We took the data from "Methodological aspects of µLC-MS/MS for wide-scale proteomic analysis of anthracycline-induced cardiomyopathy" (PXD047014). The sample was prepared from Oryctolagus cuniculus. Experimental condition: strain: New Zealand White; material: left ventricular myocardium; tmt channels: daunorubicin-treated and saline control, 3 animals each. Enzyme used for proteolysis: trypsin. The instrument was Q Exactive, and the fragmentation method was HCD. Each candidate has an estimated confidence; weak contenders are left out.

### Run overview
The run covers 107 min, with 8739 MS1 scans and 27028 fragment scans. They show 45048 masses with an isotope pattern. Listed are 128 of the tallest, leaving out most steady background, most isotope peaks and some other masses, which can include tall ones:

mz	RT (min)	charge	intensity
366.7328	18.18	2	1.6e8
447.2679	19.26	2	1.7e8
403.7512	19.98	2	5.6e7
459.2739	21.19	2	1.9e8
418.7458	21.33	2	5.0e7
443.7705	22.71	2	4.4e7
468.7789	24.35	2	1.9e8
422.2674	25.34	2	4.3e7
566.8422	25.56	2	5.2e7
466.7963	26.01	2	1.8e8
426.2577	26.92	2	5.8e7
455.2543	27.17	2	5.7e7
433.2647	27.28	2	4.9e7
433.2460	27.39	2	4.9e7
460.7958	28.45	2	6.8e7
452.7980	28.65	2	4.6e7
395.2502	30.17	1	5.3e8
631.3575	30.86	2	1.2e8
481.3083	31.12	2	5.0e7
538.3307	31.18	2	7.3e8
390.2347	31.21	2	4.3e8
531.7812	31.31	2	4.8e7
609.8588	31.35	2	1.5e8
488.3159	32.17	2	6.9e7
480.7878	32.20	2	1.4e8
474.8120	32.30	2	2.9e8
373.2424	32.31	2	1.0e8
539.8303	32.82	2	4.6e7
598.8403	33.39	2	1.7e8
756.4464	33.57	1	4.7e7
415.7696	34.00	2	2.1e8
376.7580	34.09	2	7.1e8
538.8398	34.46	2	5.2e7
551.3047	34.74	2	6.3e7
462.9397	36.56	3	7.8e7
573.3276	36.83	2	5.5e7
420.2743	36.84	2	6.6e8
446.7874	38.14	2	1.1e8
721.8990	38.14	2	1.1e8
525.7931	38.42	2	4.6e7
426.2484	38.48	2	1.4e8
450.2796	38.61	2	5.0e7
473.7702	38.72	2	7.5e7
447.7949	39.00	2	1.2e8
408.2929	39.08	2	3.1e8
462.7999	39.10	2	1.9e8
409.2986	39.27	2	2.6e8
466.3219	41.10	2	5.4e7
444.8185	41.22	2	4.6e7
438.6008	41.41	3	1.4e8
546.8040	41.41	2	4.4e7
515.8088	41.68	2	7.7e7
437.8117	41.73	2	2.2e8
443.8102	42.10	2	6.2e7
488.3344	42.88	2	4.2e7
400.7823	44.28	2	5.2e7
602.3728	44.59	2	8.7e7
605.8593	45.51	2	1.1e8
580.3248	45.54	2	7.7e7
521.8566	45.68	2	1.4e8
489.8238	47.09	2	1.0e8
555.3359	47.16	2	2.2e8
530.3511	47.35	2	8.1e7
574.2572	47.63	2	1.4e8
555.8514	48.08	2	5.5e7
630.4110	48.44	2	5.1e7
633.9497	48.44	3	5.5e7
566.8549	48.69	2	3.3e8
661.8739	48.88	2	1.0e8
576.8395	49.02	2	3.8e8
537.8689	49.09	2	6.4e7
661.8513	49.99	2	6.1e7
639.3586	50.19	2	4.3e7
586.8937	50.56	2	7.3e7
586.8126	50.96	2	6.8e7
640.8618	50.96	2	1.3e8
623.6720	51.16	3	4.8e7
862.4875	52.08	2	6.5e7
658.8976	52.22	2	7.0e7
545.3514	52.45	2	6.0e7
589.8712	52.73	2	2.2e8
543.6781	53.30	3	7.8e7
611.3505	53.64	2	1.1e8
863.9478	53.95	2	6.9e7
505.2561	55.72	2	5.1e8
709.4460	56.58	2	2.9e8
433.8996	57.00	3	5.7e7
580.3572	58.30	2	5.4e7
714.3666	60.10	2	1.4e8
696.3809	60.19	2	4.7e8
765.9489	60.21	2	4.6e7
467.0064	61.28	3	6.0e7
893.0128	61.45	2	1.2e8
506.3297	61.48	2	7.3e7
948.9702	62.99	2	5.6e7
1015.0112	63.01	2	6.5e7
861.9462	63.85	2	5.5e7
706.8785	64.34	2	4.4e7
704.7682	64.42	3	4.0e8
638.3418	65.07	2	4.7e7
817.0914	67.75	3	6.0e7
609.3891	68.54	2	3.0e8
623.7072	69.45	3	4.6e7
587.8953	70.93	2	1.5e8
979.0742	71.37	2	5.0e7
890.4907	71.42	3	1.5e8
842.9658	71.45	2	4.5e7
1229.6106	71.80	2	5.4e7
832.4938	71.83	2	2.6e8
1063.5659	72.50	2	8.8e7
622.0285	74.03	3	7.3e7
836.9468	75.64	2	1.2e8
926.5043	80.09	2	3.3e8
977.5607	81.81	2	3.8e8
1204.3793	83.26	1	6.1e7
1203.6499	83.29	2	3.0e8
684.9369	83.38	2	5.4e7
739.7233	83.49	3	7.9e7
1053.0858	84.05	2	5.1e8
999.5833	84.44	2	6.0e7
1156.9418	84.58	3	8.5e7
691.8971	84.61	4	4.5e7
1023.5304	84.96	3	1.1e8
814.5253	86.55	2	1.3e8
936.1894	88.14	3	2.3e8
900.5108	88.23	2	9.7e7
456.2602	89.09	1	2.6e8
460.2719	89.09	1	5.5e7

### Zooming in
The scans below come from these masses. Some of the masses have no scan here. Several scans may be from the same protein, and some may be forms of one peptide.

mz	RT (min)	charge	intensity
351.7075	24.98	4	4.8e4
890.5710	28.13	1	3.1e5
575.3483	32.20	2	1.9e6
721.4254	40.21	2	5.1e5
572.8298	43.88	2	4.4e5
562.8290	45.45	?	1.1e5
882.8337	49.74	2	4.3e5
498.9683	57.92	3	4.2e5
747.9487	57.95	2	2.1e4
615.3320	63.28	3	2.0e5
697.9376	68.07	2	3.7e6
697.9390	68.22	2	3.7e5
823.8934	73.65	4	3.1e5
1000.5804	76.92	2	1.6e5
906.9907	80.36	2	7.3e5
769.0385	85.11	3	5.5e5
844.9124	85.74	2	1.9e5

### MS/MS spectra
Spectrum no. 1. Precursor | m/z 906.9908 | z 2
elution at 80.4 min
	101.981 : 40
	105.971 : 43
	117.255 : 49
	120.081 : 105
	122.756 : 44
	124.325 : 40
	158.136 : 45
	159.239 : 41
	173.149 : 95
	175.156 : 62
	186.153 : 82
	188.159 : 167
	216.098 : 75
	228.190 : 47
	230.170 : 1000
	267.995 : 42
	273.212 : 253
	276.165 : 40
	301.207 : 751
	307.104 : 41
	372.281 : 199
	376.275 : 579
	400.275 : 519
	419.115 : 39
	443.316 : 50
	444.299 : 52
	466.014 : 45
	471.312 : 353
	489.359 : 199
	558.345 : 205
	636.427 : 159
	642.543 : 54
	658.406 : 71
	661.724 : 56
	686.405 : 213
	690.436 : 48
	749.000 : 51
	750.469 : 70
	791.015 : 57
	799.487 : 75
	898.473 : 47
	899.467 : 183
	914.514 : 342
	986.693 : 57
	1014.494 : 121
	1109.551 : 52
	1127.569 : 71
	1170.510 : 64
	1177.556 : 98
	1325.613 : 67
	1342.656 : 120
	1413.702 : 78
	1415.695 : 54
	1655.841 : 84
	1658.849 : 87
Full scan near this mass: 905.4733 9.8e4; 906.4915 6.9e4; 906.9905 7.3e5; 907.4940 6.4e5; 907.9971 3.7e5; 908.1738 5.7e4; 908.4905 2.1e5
Fragment matches:
230.170 → cleaved tag
301.207 → b1+
376.275 → y1+
400.275 → b2+
471.312 → b3+
914.514 → b7+
273.212 → a1+
686.405 → b5+
558.345 → b4+
372.281 → a2+
489.359 → y2+
899.467 → y5+
636.427 → y3+
1014.494 → y6+
1342.656 → y9+
120.081 → immonium F
1177.556 → b9+
1413.702 → y10+
799.487 → b6+
216.098 → SQ internal
1127.569 → y7+
658.406 → a5+
750.469 → y4+
443.316 → a3+
898.473 → precursor-NH3++
Proposed peptide: (tmt)-AVASQLDC(mmts)NFLK(tmt) [firm]
Protein: 26S proteasome regulatory subunit 10B (PSMC6, G1T3S1)

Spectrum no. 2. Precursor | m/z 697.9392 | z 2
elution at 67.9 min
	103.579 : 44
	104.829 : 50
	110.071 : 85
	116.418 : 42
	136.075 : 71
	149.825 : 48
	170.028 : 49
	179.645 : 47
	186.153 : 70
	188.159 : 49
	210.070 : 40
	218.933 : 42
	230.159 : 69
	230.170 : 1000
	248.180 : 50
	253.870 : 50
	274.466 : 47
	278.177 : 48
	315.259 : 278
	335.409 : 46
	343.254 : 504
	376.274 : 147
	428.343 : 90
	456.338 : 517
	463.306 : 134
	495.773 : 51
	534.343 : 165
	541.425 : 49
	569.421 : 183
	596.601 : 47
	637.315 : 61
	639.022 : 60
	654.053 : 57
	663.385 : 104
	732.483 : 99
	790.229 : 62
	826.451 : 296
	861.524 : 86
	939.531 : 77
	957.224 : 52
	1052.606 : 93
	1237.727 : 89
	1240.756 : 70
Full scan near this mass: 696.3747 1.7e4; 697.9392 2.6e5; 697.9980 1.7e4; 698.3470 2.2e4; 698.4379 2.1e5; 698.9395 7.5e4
Fragment matches:
230.170 → cleaved tag
456.338 → b2+
343.254 → b1+
826.451 → y5+
315.259 → a1+
569.421 → b3+
534.343 → y3+
376.274 → y1+
463.306 → y2+
663.385 → y4+
732.483 → b4+
1052.606 → y7+
428.343 → a2+
861.524 → b5+
939.531 → y6+
136.075 → immonium Y
541.425 → a3+
Proposed peptide: (tmt)-LLIYEASK(tmt) [firm]
Protein: a variant or close relative of IgM light chain (A0A1Y1B9K3)

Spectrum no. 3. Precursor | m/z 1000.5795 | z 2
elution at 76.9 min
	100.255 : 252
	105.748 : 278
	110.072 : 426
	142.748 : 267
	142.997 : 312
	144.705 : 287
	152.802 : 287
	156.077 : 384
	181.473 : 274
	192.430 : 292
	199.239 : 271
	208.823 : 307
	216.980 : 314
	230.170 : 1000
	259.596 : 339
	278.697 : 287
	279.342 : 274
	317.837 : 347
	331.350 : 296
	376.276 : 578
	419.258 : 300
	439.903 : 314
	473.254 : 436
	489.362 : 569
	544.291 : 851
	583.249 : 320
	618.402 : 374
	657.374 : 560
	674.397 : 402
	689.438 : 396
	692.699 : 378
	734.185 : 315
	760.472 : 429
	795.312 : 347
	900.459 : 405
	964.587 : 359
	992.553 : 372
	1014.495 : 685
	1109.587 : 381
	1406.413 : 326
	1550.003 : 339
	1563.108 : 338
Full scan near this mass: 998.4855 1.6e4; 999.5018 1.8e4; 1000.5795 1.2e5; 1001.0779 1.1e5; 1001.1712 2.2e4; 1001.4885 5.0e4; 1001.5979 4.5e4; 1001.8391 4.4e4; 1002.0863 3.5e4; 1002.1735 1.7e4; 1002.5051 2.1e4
Fragment matches:
230.170 → cleaved tag
544.291 → b3+
1014.495 → b7+
376.276 → y1+
489.362 → y2+
657.374 → b4+
473.254 → b2+
760.472 → y5+
900.459 → b6+
689.438 → y4+
1109.587 → b8-H2O+
618.402 → y3+
Proposed peptide: (tmt)-ENALQDNILAAELK(tmt) [firm]
Protein: Utrophin (UTRN, G1T8R3)

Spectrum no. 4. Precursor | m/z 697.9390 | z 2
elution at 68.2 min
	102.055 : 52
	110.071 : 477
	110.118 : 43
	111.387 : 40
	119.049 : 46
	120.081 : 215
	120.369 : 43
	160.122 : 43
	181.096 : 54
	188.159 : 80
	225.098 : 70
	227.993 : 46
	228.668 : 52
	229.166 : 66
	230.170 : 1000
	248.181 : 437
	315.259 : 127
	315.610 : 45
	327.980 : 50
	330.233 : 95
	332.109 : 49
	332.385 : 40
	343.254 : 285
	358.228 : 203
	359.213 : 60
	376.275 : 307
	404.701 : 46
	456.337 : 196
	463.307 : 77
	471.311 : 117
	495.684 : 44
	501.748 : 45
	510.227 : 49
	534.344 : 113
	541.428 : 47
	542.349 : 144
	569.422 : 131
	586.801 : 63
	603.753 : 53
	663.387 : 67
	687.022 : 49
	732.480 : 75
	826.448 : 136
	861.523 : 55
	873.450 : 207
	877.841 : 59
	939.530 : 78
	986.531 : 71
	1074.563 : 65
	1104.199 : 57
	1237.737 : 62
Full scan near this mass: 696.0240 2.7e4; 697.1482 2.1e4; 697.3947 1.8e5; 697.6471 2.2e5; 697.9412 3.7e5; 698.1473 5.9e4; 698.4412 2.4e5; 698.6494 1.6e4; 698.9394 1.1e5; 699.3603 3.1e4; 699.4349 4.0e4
The same precursor as scan 2 and at about the same time. The peaks in common include that scan's b4+, b5+, y1+, y2+, y3+, y4+, y5+ and y6+.
Fragment matches:
230.170 → cleaved tag
376.275 → y1+
343.254 → b1+
456.337 → b2+
826.448 → y5+
569.422 → b3+
315.259 → a1+
534.344 → y3+
939.530 → y6+
463.307 → y2+
732.480 → b4+
663.387 → y4+
861.523 → b5+
102.055 → immonium E
541.428 → a3+
Proposed peptide: (tmt)-LLIYEASK(tmt) [firm]
Protein: a variant or close relative of IgM light chain (A0A1Y1B9K3)

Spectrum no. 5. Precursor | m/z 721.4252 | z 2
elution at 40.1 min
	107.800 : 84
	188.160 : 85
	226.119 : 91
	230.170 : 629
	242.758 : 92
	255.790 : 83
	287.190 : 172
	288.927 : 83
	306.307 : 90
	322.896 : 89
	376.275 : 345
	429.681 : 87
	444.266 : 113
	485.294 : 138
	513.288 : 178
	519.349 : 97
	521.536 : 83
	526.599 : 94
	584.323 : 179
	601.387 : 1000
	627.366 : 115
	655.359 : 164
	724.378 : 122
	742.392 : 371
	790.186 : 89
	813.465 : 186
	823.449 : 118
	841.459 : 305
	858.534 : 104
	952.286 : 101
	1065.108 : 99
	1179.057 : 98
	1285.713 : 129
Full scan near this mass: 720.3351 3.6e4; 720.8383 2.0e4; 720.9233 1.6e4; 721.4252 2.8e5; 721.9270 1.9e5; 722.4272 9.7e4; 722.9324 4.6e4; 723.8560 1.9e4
Fragment matches:
601.387 → y3+
230.170 → cleaved tag
742.392 → b6+
376.275 → y1+
841.459 → b7+
813.465 → a7+
584.323 → b4+
513.288 → b3+
287.190 → b1+
655.359 → b5+
485.294 → a3+
724.378 → b6-H2O+
823.449 → b7-H2O+
627.366 → a5+
226.119 → PQ internal
Proposed peptide: (tmt)-GPEAASVPQK(tmt) [firm]
Protein: Tryptophan--tRNA ligase, mitochondrial (WARS2, G1T330)

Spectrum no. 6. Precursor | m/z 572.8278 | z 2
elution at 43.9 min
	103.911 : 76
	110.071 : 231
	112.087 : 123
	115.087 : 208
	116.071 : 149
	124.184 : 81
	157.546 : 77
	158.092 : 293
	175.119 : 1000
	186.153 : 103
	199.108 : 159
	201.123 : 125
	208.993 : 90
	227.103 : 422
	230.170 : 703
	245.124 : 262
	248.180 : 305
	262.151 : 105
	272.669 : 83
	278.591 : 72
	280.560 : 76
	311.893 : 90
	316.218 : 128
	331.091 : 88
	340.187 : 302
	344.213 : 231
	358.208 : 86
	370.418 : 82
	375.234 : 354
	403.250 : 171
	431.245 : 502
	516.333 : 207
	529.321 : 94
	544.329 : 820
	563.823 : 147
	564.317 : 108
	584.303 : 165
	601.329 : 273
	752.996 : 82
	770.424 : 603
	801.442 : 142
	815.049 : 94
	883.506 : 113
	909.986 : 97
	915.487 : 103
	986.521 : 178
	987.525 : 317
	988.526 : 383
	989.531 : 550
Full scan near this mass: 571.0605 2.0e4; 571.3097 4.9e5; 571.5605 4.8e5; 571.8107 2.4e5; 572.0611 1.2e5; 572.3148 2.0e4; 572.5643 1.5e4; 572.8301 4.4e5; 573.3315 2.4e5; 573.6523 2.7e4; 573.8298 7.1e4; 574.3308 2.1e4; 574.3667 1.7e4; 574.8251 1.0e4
Fragment matches:
175.119 → y1+
544.329 → b3+
230.170 → cleaved tag
770.424 → b5+
431.245 → b2+
227.103 → PE internal
375.234 → y3+
340.187 → LPE internal
158.092 → y1-NH3+
601.329 → y5+
245.124 → y2-NH3+
344.213 → b1+
516.333 → a3+
403.250 → a2+
584.303 → y5-NH3+
199.108 → PE-CO internal
563.823 → precursor-H2O++
801.442 → y7+
316.218 → a1+
201.123 → SL internal
112.087 → immonium R-NH3
883.506 → b6+
564.317 → precursor-NH3++
262.151 → y2+
358.208 → y3-NH3+
Proposed peptide: (tmt)-NSLPELSR [good]
Protein: Cysteine and histidine-rich domain-containing protein 1 (CHORDC1, G1T6T5)

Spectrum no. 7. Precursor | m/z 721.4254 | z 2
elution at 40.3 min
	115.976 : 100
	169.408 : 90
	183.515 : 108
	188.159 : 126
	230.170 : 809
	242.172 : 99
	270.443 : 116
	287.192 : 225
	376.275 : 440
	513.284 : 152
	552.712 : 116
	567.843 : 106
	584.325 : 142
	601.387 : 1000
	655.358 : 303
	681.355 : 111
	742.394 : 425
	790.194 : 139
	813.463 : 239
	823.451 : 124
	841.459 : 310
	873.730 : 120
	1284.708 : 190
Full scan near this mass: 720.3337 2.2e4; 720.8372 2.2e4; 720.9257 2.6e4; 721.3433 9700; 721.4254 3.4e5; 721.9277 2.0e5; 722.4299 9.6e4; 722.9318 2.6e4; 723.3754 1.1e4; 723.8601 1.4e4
The same precursor as scan 5 and at about the same time. The peaks in common include that scan's b1+, b3+, b4+, b5+, b6+, b7+, y1+ and y3+.
Fragment matches:
601.387 → y3+
230.170 → cleaved tag
376.275 → y1+
742.394 → b6+
841.459 → b7+
655.358 → b5+
813.463 → a7+
287.192 → b1+
513.284 → b3+
584.325 → b4+
823.451 → b7-H2O+
Proposed peptide: (tmt)-GPEAASVPQK(tmt) [firm]
Protein: Tryptophan--tRNA ligase, mitochondrial (WARS2, G1T330)

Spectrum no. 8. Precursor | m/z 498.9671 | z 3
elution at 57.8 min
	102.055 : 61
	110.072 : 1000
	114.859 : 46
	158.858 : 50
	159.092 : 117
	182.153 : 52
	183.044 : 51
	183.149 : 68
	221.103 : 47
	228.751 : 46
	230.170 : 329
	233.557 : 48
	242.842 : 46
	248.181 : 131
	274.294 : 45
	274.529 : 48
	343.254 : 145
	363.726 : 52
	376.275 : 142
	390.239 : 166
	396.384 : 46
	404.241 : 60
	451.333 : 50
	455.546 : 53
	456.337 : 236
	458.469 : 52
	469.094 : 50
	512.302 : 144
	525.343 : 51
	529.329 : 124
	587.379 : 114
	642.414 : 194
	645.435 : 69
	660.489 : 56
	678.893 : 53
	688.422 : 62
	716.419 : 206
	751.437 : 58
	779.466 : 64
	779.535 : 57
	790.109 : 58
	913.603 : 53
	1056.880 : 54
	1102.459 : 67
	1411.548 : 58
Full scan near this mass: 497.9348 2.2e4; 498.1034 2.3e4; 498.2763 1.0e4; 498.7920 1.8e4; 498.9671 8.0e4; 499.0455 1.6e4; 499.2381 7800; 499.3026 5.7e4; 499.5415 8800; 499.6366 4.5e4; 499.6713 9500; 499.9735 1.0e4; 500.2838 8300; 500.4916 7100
Fragment matches:
110.072 → immonium H
230.170 → cleaved tag
456.337 → b2+
716.419 → b4+
642.414 → y3+
390.239 → y4++
343.254 → b1+
512.302 → y2-NH3+
376.275 → y1+
529.329 → y2+
587.379 → b3+
779.466 → y4+
688.422 → a4+
102.055 → immonium E
Proposed peptide: (tmt)-ILMEHIH(ox)K(tmt) [good]
Protein: Large ribosomal subunit protein eL19 (RPL19, G1TYL6)

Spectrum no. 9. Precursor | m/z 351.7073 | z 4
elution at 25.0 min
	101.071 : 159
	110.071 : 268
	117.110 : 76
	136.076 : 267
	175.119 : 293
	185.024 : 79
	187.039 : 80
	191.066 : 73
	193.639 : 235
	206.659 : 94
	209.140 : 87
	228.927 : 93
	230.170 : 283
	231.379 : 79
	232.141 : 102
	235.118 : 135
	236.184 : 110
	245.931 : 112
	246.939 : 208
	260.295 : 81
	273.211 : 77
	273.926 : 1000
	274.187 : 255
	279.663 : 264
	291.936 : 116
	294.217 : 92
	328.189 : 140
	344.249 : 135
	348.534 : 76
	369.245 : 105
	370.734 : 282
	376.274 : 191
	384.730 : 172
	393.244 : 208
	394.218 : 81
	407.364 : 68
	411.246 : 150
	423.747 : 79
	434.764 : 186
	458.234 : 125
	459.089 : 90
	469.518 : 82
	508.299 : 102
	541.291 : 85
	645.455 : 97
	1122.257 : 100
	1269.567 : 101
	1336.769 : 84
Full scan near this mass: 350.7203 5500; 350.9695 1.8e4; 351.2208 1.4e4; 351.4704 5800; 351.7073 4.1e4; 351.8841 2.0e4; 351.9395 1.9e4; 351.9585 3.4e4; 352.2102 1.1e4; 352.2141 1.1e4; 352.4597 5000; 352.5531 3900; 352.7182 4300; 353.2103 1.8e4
Fragment matches:
175.119 → y1+
230.170 → cleaved tag
110.071 → immonium H
279.663 → b3++
274.187 → y2+
384.730 → b5++
101.071 → immonium Q
411.246 → y3+
328.189 → b4++
508.299 → y4+
541.291 → b3-NH3+
394.218 → y3-NH3+
423.747 → y7++
Proposed peptide: (tmt)-DGRPLQPHVR [firm]
Protein: Echinoderm microtubule-associated protein-like 4 (EML4, A0A5F9CH75)

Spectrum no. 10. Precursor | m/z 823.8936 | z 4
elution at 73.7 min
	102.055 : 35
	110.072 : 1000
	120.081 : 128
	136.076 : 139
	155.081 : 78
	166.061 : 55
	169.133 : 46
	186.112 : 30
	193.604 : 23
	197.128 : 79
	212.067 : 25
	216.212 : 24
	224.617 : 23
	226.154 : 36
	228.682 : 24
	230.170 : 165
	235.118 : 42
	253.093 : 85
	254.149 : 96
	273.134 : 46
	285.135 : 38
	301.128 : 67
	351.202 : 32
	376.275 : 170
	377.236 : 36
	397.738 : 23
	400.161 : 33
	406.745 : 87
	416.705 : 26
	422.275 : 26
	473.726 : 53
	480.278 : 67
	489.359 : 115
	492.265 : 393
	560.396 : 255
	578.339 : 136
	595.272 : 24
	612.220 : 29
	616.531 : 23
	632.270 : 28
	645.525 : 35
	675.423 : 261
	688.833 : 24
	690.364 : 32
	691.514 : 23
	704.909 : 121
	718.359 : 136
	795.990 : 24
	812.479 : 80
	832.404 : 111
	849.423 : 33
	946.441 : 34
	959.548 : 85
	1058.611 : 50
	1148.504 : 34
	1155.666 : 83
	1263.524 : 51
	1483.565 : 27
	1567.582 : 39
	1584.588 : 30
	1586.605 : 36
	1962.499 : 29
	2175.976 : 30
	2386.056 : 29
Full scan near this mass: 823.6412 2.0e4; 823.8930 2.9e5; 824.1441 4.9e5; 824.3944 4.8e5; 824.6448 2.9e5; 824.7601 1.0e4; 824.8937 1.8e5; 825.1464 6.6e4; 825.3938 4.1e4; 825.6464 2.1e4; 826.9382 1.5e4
Fragment matches:
110.072 → immonium H
492.265 → b2+
675.423 → y4+
560.396 → y3+
376.275 → y1+
230.170 → cleaved tag
136.076 → immonium Y
718.359 → b4+
578.339 → y8++
120.081 → immonium F
704.909 → y11++
489.359 → y2+
832.404 → b5+
254.149 → PGV internal
406.745 → y5++
959.548 → y6+
253.093 → HD internal
1155.666 → y8+
812.479 → y5+
197.128 → VP internal
155.081 → PG internal
480.278 → y6++
301.128 → YH internal
1263.524 → b9+
1058.611 → y7+
169.133 → VP-CO internal
273.134 → YH-CO internal
235.118 → HP internal
1567.582 → b12-NH3+
285.135 → FH internal
377.236 → b1+
102.055 → immonium E
946.441 → b6+
1148.504 → b8+
400.161 → FHD internal
351.202 → PGVP internal
690.364 → a4+
1483.565 → b11+
397.738 → y5-H2O++
Proposed peptide: (tmt)-FDPENNSDDAC(mmts)TYHPGVPVFHDALK(tmt) [firm]
Protein: Cysteine and histidine-rich domain-containing protein 1 (CHORDC1, G1T6T5)

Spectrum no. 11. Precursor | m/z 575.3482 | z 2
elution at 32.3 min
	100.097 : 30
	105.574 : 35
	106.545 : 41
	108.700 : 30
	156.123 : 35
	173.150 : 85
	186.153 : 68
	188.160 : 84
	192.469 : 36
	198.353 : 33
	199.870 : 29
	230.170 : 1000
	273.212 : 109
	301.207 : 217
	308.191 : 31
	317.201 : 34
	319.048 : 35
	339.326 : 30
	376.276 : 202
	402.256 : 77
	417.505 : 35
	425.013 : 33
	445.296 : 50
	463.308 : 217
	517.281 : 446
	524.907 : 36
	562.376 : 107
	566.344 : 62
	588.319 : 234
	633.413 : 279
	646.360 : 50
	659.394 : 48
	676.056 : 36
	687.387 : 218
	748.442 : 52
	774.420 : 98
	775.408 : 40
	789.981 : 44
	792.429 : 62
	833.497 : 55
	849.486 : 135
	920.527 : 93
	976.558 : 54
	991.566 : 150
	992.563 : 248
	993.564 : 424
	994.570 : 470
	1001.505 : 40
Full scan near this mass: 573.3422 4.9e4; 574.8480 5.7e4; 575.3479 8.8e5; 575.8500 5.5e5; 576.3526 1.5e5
Fragment matches:
230.170 → cleaved tag
517.281 → b3+
633.413 → y4+
588.319 → b4+
687.387 → b5+
301.207 → b1+
463.308 → y2+
376.276 → y1+
849.486 → y6+
273.212 → a1+
562.376 → y3+
774.420 → b6+
402.256 → b2+
566.344 → precursor-H2O++
748.442 → y5+
445.296 → y2-H2O+
659.394 → a5+
Proposed peptide: (tmt)-ATDAVSK(tmt) [firm]
Protein: Sorting nexin-1 (SNX1, A0A5F9CIF2)

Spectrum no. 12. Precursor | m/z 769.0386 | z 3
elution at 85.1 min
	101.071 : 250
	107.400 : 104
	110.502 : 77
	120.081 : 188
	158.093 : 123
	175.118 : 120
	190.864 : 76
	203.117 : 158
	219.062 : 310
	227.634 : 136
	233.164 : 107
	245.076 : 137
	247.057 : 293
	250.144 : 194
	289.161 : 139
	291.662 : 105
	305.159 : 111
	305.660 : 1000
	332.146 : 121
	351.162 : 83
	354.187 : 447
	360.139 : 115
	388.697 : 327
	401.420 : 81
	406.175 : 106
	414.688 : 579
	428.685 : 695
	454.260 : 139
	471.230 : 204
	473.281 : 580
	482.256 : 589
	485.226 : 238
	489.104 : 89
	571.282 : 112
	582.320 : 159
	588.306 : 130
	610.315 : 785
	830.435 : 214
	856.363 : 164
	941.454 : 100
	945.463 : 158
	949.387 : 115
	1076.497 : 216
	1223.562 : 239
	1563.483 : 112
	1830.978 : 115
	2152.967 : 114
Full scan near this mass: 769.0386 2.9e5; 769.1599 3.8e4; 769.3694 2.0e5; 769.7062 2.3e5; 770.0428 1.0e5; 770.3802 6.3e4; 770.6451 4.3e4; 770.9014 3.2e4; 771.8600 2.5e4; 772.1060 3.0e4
Fragment matches:
305.660 → b3++
610.315 → b3+
428.685 → b5++
482.256 → b2+
473.281 → y5+
354.187 → b4++
219.062 → PC(mmts)-CO internal
247.057 → PC(mmts) internal
101.071 → immonium Q
1223.562 → y11+
485.226 → b6++
1076.497 → y10+
830.435 → y8+
120.081 → immonium F
856.363 → b5+
582.320 → a3+
945.463 → y9+
454.260 → a2+
289.161 → y3+
245.076 → DE internal
588.306 → y6+
158.093 → y1-NH3+
175.118 → y1+
360.139 → PC(mmts)I internal
571.282 → y6-NH3+
Proposed peptide: (tmt)-DHQPC(mmts)IIFMDEIDAIGGR [firm]
Protein: 26S proteasome regulatory subunit 10B (PSMC6, G1T3S1)

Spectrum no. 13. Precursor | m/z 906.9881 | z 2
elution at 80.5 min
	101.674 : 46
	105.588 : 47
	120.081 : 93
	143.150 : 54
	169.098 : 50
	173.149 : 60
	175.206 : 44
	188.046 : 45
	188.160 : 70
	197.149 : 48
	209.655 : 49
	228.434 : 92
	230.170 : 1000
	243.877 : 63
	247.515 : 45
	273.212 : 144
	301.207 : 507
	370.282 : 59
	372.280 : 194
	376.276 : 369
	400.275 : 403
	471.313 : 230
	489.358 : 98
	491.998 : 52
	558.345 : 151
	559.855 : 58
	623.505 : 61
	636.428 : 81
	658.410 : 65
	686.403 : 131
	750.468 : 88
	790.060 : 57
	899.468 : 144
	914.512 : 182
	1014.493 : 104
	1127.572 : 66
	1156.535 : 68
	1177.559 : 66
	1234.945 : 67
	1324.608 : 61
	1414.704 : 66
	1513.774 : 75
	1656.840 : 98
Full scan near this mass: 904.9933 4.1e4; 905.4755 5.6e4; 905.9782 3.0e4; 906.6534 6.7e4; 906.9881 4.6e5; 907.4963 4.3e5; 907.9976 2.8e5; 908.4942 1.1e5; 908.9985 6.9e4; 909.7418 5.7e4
Same precursor as scan 1 and at about the same time. Shared peaks include scan 1's b9+, y1+, y2+, y3+, y4+, y5+, y6+ and y7+.
Fragment matches:
230.170 → cleaved tag
301.207 → b1+
400.275 → b2+
376.276 → y1+
471.313 → b3+
372.280 → a2+
914.512 → b7+
558.345 → b4+
273.212 → a1+
899.468 → y5+
686.403 → b5+
1014.493 → y6+
489.358 → y2+
120.081 → immonium F
750.468 → y4+
636.428 → y3+
1177.559 → b9+
1127.572 → y7+
658.410 → a5+
1324.608 → b10+
Proposed peptide: (tmt)-AVASQLDC(mmts)NFLK(tmt) [good]
Protein: 26S proteasome regulatory subunit 10B (PSMC6, G1T3S1)

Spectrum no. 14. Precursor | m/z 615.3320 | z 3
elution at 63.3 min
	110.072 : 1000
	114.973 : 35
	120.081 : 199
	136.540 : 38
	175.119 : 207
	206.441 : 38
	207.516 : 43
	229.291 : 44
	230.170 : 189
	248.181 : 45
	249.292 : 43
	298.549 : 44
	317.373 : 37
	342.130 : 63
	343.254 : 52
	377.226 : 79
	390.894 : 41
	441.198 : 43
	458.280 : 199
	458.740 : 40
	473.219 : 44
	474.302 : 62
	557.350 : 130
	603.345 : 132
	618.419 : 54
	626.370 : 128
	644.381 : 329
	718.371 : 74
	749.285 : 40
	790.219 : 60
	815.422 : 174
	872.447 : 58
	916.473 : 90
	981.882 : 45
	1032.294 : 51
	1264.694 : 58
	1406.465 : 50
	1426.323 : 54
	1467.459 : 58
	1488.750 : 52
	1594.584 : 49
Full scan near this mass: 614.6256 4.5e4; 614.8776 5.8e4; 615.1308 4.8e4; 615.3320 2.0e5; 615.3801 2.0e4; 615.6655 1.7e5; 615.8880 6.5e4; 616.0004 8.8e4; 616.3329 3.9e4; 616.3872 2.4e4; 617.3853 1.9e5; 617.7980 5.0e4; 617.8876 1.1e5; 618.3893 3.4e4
Fragment matches:
110.072 → immonium H
644.381 → b4+
175.119 → y1+
458.280 → b2+
120.081 → immonium F
230.170 → cleaved tag
815.422 → y7+
603.345 → y5+
557.350 → b3+
626.370 → b4-H2O+
916.473 → y8+
718.371 → y6+
342.130 → PDE internal
474.302 → y4+
343.254 → b1+
441.198 → PDEV internal
458.740 → y8++
Proposed peptide: (tmt)-LDVSHFTPDEVTVR [firm]
Protein: Heat shock protein beta-2 (HSPB2, G1T4G1)

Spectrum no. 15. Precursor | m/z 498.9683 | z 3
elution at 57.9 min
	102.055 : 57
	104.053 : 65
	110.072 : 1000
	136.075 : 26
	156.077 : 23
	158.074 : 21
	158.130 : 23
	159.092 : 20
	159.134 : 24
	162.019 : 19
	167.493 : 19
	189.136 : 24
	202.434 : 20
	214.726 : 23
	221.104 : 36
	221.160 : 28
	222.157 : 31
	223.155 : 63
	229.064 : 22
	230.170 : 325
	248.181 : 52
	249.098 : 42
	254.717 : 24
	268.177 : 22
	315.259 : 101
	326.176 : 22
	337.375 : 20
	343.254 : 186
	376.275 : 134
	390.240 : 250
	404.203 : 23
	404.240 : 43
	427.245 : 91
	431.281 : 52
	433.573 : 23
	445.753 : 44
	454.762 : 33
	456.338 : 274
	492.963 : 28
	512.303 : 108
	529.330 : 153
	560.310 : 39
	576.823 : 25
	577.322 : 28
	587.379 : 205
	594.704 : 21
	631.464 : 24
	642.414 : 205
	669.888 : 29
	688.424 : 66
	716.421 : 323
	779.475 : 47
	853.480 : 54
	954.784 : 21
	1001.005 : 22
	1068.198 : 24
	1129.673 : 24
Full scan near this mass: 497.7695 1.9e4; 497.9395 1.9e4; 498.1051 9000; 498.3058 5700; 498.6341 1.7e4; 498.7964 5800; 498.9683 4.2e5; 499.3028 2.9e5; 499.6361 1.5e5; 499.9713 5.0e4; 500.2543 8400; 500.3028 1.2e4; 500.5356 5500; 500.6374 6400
Same precursor as scan 8 and at about the same time. Recurring here: that scan's b2+, b3+, b4+, y1+, y2+, y3+, y4+ and y4++.
Fragment matches:
110.072 → immonium H
230.170 → cleaved tag
716.421 → b4+
456.338 → b2+
390.240 → y4++
587.379 → b3+
642.414 → y3+
343.254 → b1+
529.330 → y2+
376.275 → y1+
512.303 → y2-NH3+
315.259 → a1+
427.245 → b5++
688.424 → a4+
104.053 → immonium M
102.055 → immonium E
853.480 → b5+
779.475 → y4+
445.753 → y5-H2O++
560.310 → b7++
454.762 → y5++
577.322 → y7++ M+1
492.963 → precursor-H2O+++
576.823 → y7++
404.203 → HIH(ox) internal
Proposed peptide: (tmt)-ILMEHIH(ox)K(tmt) [good]
Protein: Large ribosomal subunit protein eL19 (RPL19, G1TYL6)

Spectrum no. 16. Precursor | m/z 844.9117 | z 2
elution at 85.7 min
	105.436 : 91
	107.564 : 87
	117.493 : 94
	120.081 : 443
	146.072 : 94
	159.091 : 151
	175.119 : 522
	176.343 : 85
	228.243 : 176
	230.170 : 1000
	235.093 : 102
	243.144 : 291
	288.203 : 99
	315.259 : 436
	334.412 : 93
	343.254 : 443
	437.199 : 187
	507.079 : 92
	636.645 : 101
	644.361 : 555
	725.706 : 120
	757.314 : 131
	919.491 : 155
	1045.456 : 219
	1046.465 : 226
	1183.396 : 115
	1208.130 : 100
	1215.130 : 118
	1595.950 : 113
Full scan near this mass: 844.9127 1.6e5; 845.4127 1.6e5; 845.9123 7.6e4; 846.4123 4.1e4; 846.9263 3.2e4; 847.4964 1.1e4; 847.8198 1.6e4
Fragment matches:
230.170 → cleaved tag
644.361 → b3+
175.119 → y1+
343.254 → b1+
120.081 → immonium F
315.259 → a1+
1046.465 → y8+ M+1
1045.456 → y8+
437.199 → y3+
919.491 → b5+
159.091 → immonium W
288.203 → y2+
Proposed peptide: (tmt)-LWDFQGFEC(mmts)IR [good]
Protein: Platelet-activating factor acetylhydrolase IB subunit alpha (PAFAH1B1, G1T8R1)

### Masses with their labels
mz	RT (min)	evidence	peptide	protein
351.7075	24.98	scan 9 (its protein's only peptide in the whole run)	(tmt)-DGRPLQPHVR	EML4 (rests on one peptide)
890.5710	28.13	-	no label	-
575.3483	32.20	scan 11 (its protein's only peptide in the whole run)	(tmt)-ATDAVSK(tmt)	SNX1 (rests on one peptide)
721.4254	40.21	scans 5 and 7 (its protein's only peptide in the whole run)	(tmt)-GPEAASVPQK(tmt)	WARS2 (rests on one peptide)
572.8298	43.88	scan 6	(tmt)-NSLPELSR	CHORDC1
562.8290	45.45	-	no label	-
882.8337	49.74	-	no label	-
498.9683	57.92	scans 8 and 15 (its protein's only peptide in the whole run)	(tmt)-ILMEHIH(ox)K(tmt)	RPL19 (rests on one peptide)
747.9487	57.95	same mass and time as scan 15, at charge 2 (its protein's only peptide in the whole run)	(tmt)-ILMEHIH(ox)K(tmt)	RPL19 (rests on one peptide)
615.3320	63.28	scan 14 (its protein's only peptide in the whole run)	(tmt)-LDVSHFTPDEVTVR	HSPB2 (rests on one peptide)
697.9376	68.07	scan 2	(tmt)-LLIYEASK(tmt)	a variant or close relative of IgM light chain (A0A1Y1B9K3)
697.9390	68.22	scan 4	(tmt)-LLIYEASK(tmt)	a variant or close relative of IgM light chain (A0A1Y1B9K3)
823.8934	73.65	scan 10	(tmt)-FDPENNSDDAC(mmts)TYHPGVPVFHDALK(tmt)	CHORDC1
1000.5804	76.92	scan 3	(tmt)-ENALQDNILAAELK(tmt)	UTRN
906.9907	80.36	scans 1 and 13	(tmt)-AVASQLDC(mmts)NFLK(tmt)	PSMC6
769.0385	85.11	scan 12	(tmt)-DHQPC(mmts)IIFMDEIDAIGGR	PSMC6
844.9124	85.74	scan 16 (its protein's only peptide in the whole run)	(tmt)-LWDFQGFEC(mmts)IR	PAFAH1B1 (rests on one peptide)

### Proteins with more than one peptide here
- Scans 1, 12 and 13: 2 peptides of 26S proteasome regulatory subunit 10B (PSMC6, G1T3S1). These scans cover residues 200-211 and 238-255 of its 403 residues.
- Scans 6 and 10: 2 peptides of Cysteine and histidine-rich domain-containing protein 1 (CHORDC1, G1T6T5). These scans cover residues 14-38 and 249-256 of its 331 residues.